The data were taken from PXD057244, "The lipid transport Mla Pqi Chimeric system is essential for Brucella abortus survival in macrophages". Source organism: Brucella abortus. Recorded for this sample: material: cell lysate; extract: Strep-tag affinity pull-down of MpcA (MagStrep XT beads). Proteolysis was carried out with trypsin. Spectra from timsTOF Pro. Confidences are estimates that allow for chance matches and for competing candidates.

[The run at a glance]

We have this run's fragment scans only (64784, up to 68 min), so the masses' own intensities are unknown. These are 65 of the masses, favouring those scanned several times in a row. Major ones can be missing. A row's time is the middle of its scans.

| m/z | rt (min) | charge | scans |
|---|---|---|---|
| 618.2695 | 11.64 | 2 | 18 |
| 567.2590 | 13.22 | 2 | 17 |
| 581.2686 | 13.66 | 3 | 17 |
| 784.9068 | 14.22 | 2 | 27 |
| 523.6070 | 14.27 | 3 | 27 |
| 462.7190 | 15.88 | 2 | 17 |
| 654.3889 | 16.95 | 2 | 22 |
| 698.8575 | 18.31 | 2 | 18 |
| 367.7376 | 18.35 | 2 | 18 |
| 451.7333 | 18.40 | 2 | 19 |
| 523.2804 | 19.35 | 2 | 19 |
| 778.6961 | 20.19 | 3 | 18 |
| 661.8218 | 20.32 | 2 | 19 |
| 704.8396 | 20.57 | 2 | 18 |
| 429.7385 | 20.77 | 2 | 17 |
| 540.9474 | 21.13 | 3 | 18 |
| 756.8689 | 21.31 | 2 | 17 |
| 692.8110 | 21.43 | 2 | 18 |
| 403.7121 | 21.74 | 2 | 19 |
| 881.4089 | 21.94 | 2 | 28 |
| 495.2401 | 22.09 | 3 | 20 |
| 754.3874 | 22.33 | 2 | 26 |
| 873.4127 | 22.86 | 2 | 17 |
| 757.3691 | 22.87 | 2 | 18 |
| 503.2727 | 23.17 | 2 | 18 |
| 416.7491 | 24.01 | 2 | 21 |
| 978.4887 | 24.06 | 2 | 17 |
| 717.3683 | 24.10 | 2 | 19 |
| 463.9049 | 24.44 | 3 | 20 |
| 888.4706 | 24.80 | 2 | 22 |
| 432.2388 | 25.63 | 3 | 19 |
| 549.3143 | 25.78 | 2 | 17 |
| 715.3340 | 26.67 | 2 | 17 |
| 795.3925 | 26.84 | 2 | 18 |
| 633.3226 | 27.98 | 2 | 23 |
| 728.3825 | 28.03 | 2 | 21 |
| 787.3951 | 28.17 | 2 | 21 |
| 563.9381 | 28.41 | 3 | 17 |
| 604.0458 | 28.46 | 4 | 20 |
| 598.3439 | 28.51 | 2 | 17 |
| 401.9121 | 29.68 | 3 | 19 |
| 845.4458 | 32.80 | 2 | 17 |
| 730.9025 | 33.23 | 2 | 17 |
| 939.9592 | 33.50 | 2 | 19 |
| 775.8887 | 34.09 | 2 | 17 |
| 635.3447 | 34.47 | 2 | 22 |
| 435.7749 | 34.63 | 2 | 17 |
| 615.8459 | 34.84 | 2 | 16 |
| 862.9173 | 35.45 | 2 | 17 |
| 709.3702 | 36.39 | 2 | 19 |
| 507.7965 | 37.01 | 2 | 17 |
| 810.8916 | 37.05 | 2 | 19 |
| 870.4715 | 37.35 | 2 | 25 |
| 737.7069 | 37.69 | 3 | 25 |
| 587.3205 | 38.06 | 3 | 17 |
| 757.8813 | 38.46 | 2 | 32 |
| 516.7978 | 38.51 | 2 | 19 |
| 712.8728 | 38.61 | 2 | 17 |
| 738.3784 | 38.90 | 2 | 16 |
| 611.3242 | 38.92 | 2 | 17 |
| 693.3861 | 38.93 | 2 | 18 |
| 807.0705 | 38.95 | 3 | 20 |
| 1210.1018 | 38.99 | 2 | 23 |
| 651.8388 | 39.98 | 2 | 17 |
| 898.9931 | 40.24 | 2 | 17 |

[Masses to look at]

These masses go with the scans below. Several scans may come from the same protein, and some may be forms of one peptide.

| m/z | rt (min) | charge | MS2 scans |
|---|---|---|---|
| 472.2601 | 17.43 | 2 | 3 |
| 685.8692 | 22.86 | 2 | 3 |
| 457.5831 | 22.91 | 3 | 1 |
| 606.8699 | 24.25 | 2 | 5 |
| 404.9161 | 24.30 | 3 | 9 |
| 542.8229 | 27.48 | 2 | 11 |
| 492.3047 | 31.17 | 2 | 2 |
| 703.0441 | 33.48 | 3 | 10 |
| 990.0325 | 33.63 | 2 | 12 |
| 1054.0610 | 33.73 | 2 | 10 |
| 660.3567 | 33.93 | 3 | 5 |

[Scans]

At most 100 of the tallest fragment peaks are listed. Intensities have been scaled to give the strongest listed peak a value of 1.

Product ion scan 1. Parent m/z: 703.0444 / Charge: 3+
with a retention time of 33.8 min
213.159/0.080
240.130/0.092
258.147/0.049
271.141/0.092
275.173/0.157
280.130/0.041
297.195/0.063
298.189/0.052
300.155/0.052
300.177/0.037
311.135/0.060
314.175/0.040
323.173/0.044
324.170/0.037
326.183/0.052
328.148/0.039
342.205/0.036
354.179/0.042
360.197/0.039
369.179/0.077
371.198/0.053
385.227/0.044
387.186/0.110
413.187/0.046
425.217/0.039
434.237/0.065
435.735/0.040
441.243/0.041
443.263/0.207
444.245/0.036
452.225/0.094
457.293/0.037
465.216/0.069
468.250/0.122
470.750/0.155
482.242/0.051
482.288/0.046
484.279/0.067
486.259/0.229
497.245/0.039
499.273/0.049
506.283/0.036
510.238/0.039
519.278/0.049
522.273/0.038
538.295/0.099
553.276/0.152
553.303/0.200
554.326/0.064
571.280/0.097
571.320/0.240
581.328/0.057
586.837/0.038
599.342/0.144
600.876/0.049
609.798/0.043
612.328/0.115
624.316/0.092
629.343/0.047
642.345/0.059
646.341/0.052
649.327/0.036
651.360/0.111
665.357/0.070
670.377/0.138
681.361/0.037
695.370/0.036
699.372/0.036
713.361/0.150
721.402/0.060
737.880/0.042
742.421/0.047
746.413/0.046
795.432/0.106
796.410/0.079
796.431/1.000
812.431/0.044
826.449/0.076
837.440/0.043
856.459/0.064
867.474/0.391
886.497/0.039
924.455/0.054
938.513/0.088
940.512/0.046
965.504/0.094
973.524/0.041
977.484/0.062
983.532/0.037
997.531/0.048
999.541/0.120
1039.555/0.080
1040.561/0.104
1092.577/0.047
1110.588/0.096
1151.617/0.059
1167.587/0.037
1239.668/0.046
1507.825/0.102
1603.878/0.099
What it could be:
1. SVAEVLAAQAGATAAPQQPAKQ (99%)
Interpreted peaks: 213.16 -> VL internal | 240.13 -> b3-H2O | 258.15 -> b3 | 271.14 -> AAQ internal | 275.17 -> y2 | 297.20 -> PAK internal | 300.16 -> VAE internal | 342.21 -> EVL internal | 354.18 -> PQQ internal | 369.18 -> b4-H2O | 387.19 -> b4 | 425.22 -> APQQ internal | 434.24 -> y8++ | 443.26 -> y4 | 468.25 -> b5-H2O | 486.26 -> b5 | 571.32 -> y5 | 581.33 -> b6-H2O | 599.34 -> b6 | 670.38 -> b7 | 699.37 -> y6 | 796.43 -> y7 | 867.47 -> y8 | 938.51 -> y9 | 940.51 -> b10 | 997.53 -> b11 | 1039.56 -> y10 | 1040.56 -> y10 M+1 | 1092.58 -> y11-H2O | 1110.59 -> y11 | 1151.62 -> b13-H2O | 1603.88 -> y17-H2O

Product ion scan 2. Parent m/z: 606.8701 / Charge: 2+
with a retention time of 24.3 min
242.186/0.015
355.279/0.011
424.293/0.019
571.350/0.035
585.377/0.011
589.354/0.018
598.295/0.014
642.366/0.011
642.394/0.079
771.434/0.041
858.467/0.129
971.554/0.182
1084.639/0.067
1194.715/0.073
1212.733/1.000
What it could be:
1. KLLSEGPIVTR (99%)
Interpreted peaks: 242.19 -> b2 | 424.29 -> b4-H2O | 571.35 -> b5 | 585.38 -> y5 | 642.39 -> y6 | 771.43 -> y7 | 858.47 -> y8 | 971.55 -> y9 | 1084.64 -> y10 | 1212.73 -> parent

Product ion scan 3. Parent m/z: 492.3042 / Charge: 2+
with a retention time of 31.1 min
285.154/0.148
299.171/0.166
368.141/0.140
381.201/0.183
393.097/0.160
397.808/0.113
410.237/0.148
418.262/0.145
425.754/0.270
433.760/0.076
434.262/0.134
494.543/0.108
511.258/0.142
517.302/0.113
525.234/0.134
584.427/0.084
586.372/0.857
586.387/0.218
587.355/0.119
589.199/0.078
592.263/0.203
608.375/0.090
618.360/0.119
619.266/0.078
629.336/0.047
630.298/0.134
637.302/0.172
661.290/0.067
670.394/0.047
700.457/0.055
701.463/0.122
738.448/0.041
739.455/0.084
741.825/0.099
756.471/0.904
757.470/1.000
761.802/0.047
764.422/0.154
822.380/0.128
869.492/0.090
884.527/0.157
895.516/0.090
What it could be:
1. VQGIGLLQR (99%)
Interpreted peaks: 285.15 -> b3 | 299.17 -> QGI internal | 434.26 -> y8-NH3++ | 586.37 -> y5 | 739.46 -> y7-NH3 | 756.47 -> y7 | 884.53 -> y8

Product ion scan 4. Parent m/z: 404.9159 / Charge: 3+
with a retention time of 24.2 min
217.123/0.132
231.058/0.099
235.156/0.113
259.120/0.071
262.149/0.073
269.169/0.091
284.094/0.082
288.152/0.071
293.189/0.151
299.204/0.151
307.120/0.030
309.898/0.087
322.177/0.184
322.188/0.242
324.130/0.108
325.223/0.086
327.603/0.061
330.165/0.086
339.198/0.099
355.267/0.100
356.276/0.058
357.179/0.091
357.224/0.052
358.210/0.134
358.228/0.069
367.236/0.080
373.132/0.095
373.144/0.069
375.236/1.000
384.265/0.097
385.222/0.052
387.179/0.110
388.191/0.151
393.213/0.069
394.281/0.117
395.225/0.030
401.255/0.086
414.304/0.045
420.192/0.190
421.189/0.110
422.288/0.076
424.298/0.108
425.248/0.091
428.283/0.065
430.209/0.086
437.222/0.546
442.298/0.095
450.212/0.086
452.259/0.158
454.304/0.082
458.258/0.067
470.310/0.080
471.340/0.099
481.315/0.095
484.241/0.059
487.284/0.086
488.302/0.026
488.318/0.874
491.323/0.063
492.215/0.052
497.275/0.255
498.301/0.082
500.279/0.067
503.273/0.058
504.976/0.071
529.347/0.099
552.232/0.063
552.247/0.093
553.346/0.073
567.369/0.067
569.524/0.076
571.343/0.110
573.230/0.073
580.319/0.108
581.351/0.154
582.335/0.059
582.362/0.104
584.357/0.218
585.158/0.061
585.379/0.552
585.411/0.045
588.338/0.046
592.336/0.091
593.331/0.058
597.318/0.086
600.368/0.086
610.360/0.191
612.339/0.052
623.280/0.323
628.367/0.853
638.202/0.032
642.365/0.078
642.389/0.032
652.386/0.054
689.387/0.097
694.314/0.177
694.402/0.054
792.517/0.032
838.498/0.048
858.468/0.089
The same neutral mass as scan 2, in a different charge state and at about the same time. Shared peaks include scan 2's b5, y5, y6 and y8.
What it could be:
1. KLLSEGPIVTR (99%)
Interpreted peaks: 293.19 -> y5++ | 330.17 -> LSE internal | 355.27 -> b3 | 357.22 -> y3-H2O | 358.21 -> y3-NH3 | 367.24 -> GPIV internal | 375.24 -> y3 | 414.30 -> a4 | 424.30 -> b4-H2O | 442.30 -> b4 | 470.31 -> y4-H2O | 488.32 -> y4 | 567.37 -> y5-H2O | 571.34 -> b5 | 585.38 -> y5 | 600.37 -> a6 | 610.36 -> b6-H2O | 628.37 -> b6 | 642.39 -> y6 | 838.50 -> b8 | 858.47 -> y8

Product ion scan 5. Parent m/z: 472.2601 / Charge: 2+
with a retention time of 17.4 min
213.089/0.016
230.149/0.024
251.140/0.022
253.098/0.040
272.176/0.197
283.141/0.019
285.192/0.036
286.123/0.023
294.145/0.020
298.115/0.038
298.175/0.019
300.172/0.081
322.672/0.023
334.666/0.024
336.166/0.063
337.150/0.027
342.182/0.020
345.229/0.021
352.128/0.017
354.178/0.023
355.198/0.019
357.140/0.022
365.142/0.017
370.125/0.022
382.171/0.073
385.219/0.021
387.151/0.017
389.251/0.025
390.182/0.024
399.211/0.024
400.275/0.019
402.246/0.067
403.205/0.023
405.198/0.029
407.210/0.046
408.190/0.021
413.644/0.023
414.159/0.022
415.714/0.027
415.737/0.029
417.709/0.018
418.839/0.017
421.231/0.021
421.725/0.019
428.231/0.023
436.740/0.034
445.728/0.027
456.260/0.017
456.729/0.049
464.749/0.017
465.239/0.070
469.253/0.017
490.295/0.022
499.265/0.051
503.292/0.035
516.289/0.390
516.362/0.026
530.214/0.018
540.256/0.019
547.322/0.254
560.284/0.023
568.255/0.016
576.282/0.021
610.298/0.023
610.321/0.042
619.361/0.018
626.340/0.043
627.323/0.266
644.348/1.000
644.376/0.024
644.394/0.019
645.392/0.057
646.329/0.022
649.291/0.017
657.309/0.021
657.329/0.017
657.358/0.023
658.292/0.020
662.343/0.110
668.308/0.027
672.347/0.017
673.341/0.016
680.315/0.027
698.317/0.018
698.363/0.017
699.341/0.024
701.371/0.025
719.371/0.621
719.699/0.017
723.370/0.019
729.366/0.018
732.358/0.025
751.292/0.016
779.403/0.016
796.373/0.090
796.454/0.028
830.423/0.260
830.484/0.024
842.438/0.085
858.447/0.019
What it could be:
1. IWQNGVAR (99%)
Interpreted peaks: 272.18 -> a2 | 300.17 -> b2 | 322.67 -> y6++ | 345.23 -> y3 | 385.22 -> y4-NH3 | 402.25 -> y4 | 407.21 -> y7-NH3++ | 415.71 -> y7++ | 428.23 -> b3 | 499.27 -> y5-NH3 | 516.29 -> y5 | 627.32 -> y6-NH3 | 644.35 -> y6 | 698.36 -> b6 | 830.42 -> y7

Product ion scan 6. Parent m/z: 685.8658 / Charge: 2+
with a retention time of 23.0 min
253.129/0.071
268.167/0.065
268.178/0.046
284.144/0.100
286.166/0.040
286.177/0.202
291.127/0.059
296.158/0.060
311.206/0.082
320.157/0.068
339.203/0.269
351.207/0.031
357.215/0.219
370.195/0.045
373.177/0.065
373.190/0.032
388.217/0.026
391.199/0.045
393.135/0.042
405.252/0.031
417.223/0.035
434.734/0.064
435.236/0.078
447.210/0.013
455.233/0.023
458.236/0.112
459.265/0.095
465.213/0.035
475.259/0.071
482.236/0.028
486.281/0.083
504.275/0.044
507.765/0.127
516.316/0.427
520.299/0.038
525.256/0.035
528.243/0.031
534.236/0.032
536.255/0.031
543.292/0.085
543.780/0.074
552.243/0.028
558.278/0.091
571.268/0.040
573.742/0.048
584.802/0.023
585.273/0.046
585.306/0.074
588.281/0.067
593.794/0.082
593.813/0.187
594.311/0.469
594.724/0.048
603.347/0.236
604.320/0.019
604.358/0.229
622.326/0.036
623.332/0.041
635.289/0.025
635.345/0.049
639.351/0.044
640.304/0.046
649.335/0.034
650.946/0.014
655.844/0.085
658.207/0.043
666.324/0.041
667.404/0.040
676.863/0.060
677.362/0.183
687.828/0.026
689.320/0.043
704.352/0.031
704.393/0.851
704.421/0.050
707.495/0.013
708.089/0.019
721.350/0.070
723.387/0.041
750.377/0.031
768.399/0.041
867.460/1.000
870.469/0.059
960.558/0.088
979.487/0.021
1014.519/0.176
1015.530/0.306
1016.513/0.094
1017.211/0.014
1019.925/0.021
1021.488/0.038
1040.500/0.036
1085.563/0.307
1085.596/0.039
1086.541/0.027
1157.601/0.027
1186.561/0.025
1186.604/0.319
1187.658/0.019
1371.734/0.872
What it could be:
1. AITAFYTSPSGKK (90%)
Interpreted peaks: 268.17 -> b3-H2O | 286.18 -> b3 | 339.20 -> b4-H2O | 357.22 -> b4 | 486.28 -> b5-H2O | 504.28 -> b5 | 507.77 -> y9++ | 516.32 -> y5 | 543.29 -> y10++ | 584.80 -> y11-H2O++ | 585.31 -> y11-NH3++ | 593.81 -> y11++ | 603.35 -> y6 | 649.34 -> b6-H2O | 676.86 -> parent-H2O++ | 677.36 -> parent-NH3++ | 704.39 -> y7 | 750.38 -> b7-H2O | 768.40 -> b7 | 867.46 -> y8 | 1014.52 -> y9 | 1021.49 -> b10-H2O | 1085.56 -> y10 | 1186.60 -> y11

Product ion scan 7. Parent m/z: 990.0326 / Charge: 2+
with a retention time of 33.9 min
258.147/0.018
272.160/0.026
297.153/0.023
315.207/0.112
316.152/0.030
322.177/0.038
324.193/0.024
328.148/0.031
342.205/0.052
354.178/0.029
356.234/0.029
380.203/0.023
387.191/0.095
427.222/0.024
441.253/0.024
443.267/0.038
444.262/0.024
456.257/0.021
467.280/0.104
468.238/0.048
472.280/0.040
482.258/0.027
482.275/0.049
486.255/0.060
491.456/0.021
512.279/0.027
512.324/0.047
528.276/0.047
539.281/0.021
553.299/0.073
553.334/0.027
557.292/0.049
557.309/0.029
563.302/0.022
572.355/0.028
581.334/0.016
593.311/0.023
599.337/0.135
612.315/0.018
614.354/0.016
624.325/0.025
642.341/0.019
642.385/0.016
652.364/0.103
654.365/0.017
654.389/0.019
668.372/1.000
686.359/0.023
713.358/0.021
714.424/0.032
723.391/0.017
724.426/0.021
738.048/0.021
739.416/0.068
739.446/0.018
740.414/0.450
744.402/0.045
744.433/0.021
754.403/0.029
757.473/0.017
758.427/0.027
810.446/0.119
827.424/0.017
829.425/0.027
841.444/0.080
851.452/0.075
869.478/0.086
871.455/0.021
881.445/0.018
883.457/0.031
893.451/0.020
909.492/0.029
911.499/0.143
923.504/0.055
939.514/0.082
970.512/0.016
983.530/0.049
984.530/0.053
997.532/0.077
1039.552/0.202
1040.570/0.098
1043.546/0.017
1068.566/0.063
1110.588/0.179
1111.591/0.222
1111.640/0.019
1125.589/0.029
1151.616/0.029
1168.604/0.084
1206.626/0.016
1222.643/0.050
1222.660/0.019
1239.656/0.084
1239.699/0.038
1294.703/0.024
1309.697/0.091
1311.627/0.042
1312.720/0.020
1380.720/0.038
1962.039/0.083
Compared with scan 1, the neutral mass is about 128.06 Da lighter. The peaks in common include scan 1's b3, b4, b5, b6 and b11. Moved by the same mass: scan 1's y4 to 315.21 (y3 here), y5 to 443.27 (y4 here), y7 to 668.37 (y6 here), y8 to 739.42 (y7 here), y9 to 810.45 (y8 here).
What it could be:
1. SVAEVLAAQAGATAAPQQPAK (99%)
Interpreted peaks: 258.15 -> b3 | 297.15 -> APQ internal | 315.21 -> y3 | 324.19 -> EVL-H2O internal | 342.21 -> EVL internal | 354.18 -> PQQ internal | 387.19 -> b4 | 443.27 -> y4 | 468.24 -> b5-H2O | 486.26 -> b5 | 581.33 -> b6-H2O | 599.34 -> b6 | 652.36 -> b7-H2O | 668.37 -> y6 | 723.39 -> b8-H2O | 739.42 -> y7 | 810.45 -> y8 | 851.45 -> b9-H2O | 869.48 -> b9 | 911.50 -> y9 | 997.53 -> b11 | 1039.55 -> y11 | 1040.57 -> a12 | 1068.57 -> b12 | 1110.59 -> y12 | 1111.59 -> y12 M+1 | 1151.62 -> b13-H2O | 1222.64 -> b14-H2O | 1309.70 -> y14 | 1380.72 -> y15

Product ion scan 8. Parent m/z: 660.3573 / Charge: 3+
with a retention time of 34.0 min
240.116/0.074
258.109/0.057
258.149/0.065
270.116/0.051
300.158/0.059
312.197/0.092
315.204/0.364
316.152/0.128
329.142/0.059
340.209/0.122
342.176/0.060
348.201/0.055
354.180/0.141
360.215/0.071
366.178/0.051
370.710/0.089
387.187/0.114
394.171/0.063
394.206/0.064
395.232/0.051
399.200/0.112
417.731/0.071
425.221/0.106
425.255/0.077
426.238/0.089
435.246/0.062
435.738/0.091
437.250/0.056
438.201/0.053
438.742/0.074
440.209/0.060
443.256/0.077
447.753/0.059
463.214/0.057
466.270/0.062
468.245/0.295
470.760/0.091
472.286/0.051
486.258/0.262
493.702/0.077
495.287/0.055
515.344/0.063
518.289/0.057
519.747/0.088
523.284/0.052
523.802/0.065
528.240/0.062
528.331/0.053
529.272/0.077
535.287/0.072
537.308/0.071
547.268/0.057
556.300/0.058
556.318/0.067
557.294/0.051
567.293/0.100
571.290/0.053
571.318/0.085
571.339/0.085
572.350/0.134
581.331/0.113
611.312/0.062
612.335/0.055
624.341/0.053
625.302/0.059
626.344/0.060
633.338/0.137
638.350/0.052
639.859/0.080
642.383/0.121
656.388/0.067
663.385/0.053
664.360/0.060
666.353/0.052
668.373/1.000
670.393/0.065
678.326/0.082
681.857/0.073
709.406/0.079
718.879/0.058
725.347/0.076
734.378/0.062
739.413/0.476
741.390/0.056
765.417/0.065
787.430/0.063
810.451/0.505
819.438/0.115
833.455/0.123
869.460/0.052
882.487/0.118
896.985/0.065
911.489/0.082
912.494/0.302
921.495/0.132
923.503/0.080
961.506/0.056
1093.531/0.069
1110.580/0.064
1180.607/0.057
Same neutral mass as scan 7, in a different charge state and at about the same time. Recurring here: that scan's b9, y3, y4, y6, y7, y8, y9 and y12.
What it could be:
1. SVAEVLAAQAGATAAPQQPAK (99%)
Interpreted peaks: 258.15 -> b3 | 300.16 -> VAE internal | 315.20 -> y3 | 342.18 -> AAQA internal | 354.18 -> PQQ internal | 387.19 -> b4 | 426.24 -> y4-NH3 | 443.26 -> y4 | 468.25 -> b5-H2O | 486.26 -> b5 | 571.32 -> y5 | 581.33 -> b6-H2O | 611.31 -> y13-NH3++ | 668.37 -> y6 | 681.86 -> y15-H2O++ | 739.41 -> y7 | 810.45 -> y8 | 869.46 -> b9 | 896.99 -> y19++ | 911.49 -> y9 | 1110.58 -> y12

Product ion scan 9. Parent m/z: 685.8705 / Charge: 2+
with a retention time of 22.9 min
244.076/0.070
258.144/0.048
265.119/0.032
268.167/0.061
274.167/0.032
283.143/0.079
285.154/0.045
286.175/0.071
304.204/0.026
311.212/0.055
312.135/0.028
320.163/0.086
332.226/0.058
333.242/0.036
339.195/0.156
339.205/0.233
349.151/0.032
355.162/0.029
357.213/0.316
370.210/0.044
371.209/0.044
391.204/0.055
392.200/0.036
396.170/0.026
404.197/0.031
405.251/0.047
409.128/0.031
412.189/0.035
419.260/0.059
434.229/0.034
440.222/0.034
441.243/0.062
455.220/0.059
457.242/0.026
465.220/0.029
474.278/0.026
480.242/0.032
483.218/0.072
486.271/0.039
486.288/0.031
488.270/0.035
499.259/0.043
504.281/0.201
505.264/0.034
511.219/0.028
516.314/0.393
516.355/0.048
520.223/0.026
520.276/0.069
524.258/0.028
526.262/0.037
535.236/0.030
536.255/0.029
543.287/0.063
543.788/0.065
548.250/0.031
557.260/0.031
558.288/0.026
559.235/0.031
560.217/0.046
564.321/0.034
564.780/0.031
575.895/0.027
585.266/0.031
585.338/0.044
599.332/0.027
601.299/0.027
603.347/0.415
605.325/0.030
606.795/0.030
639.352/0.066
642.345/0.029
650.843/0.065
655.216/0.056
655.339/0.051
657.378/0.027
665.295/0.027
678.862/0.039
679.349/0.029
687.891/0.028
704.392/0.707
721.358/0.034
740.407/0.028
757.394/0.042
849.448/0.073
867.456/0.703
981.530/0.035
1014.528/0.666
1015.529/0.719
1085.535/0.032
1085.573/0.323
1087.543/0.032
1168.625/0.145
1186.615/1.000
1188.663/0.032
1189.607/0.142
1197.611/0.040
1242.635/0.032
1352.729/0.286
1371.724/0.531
The same precursor as scan 6 and at about the same time. Shared peaks include that scan's y5, y6, y7, y8, y9, y10, y10++ and y11.
What it could be:
1. AITAFYTSPSGKK (99%)
Interpreted peaks: 265.12 -> YT internal | 268.17 -> b3-H2O | 286.18 -> b3 | 320.16 -> TAF internal | 332.23 -> y3 | 339.21 -> b4-H2O | 357.21 -> b4 | 370.21 -> PSGK internal | 412.19 -> FYT internal | 419.26 -> y4 | 434.23 -> y8++ | 486.27 -> b5-H2O | 499.26 -> y9-NH3++ | 504.28 -> b5 | 516.31 -> y5 | 543.29 -> y10++ | 543.79 -> y10++ M+1 | 585.34 -> y6-H2O | 603.35 -> y6 | 704.39 -> y7 | 849.45 -> y8-H2O | 867.46 -> y8 | 1014.53 -> y9 | 1015.53 -> y9 M+1 | 1085.57 -> y10 | 1186.62 -> y11

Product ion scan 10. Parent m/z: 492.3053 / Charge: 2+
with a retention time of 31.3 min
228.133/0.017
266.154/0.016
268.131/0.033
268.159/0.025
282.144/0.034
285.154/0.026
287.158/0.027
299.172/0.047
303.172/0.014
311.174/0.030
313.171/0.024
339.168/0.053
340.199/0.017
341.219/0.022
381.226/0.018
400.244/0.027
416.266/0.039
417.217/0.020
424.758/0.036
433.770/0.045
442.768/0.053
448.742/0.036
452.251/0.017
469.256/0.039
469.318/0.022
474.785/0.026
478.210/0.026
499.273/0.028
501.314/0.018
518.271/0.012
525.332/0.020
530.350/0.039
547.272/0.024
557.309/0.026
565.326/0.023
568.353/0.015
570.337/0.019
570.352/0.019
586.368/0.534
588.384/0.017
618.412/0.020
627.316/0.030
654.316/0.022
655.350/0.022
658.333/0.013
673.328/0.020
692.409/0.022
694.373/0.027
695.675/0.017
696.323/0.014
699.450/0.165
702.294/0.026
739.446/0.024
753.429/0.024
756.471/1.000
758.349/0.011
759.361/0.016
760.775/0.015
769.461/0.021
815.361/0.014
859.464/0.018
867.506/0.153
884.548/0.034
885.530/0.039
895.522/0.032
The same precursor as scan 3 and at about the same time. Recurring here: that scan's b3, y5, y7 and y8.
What it could be:
1. VQGIGLLQR (99%)
Interpreted peaks: 228.13 -> b2 | 268.13 -> b3-NH3 | 285.15 -> b3 | 299.17 -> QGI internal | 303.17 -> y2 | 341.22 -> GIGL internal | 416.27 -> y3 | 442.77 -> y8++ | 568.35 -> b6 | 586.37 -> y5 | 699.45 -> y6 | 739.45 -> y7-NH3 | 756.47 -> y7 | 867.51 -> y8-NH3 | 884.55 -> y8

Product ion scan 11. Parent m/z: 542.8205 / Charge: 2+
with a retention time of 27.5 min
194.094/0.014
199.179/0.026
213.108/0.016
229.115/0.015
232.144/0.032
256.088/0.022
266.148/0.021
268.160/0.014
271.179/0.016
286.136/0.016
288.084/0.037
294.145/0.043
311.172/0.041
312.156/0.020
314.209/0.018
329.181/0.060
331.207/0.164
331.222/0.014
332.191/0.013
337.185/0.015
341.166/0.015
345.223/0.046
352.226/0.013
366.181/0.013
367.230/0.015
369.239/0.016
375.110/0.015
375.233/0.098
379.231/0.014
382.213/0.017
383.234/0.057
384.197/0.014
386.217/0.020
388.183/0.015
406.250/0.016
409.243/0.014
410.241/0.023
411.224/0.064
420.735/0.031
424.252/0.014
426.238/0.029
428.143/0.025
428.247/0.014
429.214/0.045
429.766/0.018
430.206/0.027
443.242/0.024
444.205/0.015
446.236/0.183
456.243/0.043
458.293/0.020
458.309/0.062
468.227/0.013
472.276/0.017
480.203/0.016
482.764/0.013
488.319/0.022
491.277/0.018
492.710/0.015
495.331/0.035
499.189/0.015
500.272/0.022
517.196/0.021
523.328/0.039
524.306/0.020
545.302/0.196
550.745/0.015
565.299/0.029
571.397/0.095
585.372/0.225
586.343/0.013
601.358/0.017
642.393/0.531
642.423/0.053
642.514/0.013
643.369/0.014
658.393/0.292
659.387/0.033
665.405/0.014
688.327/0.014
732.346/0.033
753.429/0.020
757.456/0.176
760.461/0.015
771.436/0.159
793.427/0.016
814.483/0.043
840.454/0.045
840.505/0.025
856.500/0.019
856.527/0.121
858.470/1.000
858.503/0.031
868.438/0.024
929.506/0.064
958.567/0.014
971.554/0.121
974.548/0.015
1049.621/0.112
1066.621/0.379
Against scan 2, the neutral mass is about 128.10 Da lighter. Recurring here: that scan's y5, y6, y7, y8 and y9.
What it could be:
1. LLSEGPIVTR (99%)
Interpreted peaks: 199.18 -> a2 | 314.21 -> b3 | 375.23 -> y3 | 386.22 -> y7++ | 420.74 -> y8-H2O++ | 472.28 -> a5 | 488.32 -> y4 | 500.27 -> b5 | 585.37 -> y5 | 642.39 -> y6 | 753.43 -> y7-H2O | 771.44 -> y7 | 840.45 -> y8-H2O | 858.47 -> y8 | 971.55 -> y9

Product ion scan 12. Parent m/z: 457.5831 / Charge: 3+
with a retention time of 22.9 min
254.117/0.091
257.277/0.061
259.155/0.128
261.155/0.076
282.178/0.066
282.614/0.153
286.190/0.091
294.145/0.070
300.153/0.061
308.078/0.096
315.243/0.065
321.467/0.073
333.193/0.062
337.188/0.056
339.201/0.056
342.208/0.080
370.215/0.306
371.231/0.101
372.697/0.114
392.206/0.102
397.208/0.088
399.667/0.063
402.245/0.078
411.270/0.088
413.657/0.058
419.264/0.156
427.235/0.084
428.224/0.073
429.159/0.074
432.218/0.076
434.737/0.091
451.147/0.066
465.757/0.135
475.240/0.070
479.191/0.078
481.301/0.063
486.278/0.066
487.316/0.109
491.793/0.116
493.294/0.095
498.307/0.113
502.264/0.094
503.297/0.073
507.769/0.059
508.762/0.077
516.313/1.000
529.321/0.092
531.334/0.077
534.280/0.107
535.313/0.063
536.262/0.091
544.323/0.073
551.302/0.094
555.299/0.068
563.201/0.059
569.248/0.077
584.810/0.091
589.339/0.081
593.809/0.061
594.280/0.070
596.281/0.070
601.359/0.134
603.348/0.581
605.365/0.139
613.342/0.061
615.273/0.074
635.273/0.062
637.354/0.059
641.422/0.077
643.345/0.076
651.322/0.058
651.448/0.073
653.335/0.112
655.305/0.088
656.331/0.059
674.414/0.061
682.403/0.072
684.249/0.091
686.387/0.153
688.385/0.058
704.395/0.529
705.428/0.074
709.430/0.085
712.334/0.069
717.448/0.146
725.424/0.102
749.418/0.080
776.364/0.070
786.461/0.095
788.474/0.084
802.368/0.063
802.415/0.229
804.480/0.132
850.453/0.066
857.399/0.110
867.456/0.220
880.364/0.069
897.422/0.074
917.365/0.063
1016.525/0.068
Same neutral mass as scan 9, at another charge and at about the same time. The peaks in common include scan 9's y4, y5, y6, y7 and y8.
What it could be:
1. AITAFYTSPSGKK (99%)
Interpreted peaks: 339.20 -> b4-H2O | 419.26 -> y4 | 486.28 -> b5-H2O | 498.31 -> y5-H2O | 507.77 -> y9++ | 516.31 -> y5 | 534.28 -> y10-H2O++ | 584.81 -> y11-H2O++ | 593.81 -> y11++ | 603.35 -> y6 | 686.39 -> y7-H2O | 704.40 -> y7 | 867.46 -> y8

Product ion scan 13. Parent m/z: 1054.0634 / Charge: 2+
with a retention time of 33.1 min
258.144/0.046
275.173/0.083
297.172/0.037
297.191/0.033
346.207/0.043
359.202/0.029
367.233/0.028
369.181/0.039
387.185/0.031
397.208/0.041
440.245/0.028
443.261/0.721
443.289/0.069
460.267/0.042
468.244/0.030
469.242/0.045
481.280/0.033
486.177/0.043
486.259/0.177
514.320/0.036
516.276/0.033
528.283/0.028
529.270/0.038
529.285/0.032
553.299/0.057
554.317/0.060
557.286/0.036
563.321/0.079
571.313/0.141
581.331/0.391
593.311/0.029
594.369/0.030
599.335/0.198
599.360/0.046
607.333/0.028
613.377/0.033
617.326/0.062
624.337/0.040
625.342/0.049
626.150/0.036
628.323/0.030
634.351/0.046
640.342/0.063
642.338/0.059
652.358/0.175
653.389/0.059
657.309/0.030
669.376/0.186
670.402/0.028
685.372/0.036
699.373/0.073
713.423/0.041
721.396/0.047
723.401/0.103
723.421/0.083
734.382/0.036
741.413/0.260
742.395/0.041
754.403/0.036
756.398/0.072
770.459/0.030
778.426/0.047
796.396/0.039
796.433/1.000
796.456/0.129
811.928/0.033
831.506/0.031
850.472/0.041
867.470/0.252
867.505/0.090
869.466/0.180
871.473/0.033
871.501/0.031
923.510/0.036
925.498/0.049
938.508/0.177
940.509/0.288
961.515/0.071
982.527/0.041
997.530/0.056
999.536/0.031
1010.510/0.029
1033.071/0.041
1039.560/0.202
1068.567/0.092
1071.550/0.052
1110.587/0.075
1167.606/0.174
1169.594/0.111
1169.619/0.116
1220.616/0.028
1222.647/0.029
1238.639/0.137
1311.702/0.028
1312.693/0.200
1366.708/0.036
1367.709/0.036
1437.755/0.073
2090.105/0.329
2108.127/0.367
The same neutral mass as scan 1, in a different charge state. Shared peaks include scan 1's y4, y5, y6, y7, y8, y9, y10 and y11.
What it could be:
1. SVAEVLAAQAGATAAPQQPAKQ (99%)
Interpreted peaks: 258.14 -> b3 | 275.17 -> y2 | 297.19 -> PAK internal | 346.21 -> y3 | 369.18 -> b4-H2O | 387.19 -> b4 | 443.26 -> y4 | 468.24 -> b5-H2O | 486.26 -> b5 | 571.31 -> y5 | 581.33 -> b6-H2O | 599.34 -> b6 | 652.36 -> b7-H2O | 699.37 -> y6 | 713.42 -> a8 | 723.40 -> b8-H2O | 741.41 -> b8 | 796.43 -> y7 | 867.47 -> y8 | 869.47 -> b9 | 925.50 -> y19++ | 938.51 -> y9 | 940.51 -> b10 | 997.53 -> b11 | 1039.56 -> y10 | 1068.57 -> b12 | 1110.59 -> y11 | 1167.61 -> y12 | 1169.62 -> b13 | 1220.62 -> y13-H2O | 1222.65 -> b14-H2O | 1238.64 -> y13 | 1311.70 -> b15 | 1366.71 -> y14 | 1367.71 -> y14 M+1 | 1437.76 -> y15

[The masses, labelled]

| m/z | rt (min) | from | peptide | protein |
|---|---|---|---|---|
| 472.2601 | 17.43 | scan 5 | IWQNGVAR | DUF2059 domain-containing protein (Q57DB8) |
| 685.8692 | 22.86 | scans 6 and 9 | AITAFYTSPSGKK | DUF2059 domain-containing protein (Q57DB8) |
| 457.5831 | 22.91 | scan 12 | AITAFYTSPSGKK | DUF2059 domain-containing protein (Q57DB8) |
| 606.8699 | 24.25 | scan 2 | KLLSEGPIVTR | DUF2059 domain-containing protein (Q57DB8) |
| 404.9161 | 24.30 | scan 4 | KLLSEGPIVTR | DUF2059 domain-containing protein (Q57DB8) |
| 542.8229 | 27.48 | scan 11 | LLSEGPIVTR | DUF2059 domain-containing protein (Q57DB8) |
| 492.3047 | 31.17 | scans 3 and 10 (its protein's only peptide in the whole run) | VQGIGLLQR | BfxsA protein, hypothetical (Q57AI5) (rests on one peptide) |
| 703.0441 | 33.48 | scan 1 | SVAEVLAAQAGATAAPQQPAKQ | DUF2059 domain-containing protein (Q57DB8) |
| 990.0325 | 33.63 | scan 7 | SVAEVLAAQAGATAAPQQPAK | DUF2059 domain-containing protein (Q57DB8) |
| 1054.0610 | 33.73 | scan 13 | SVAEVLAAQAGATAAPQQPAKQ | DUF2059 domain-containing protein (Q57DB8) |
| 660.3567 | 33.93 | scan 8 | SVAEVLAAQAGATAAPQQPAK | DUF2059 domain-containing protein (Q57DB8) |

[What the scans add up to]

- Scans 1, 2, 4, 5, 6, 7, 8, 9, 11, 12 and 13: 6 peptides of DUF2059 domain-containing protein (BruAb1_1016, Q57DB8). These scans cover residues 115-137, 145-152 and 157-178 of its 178 residues.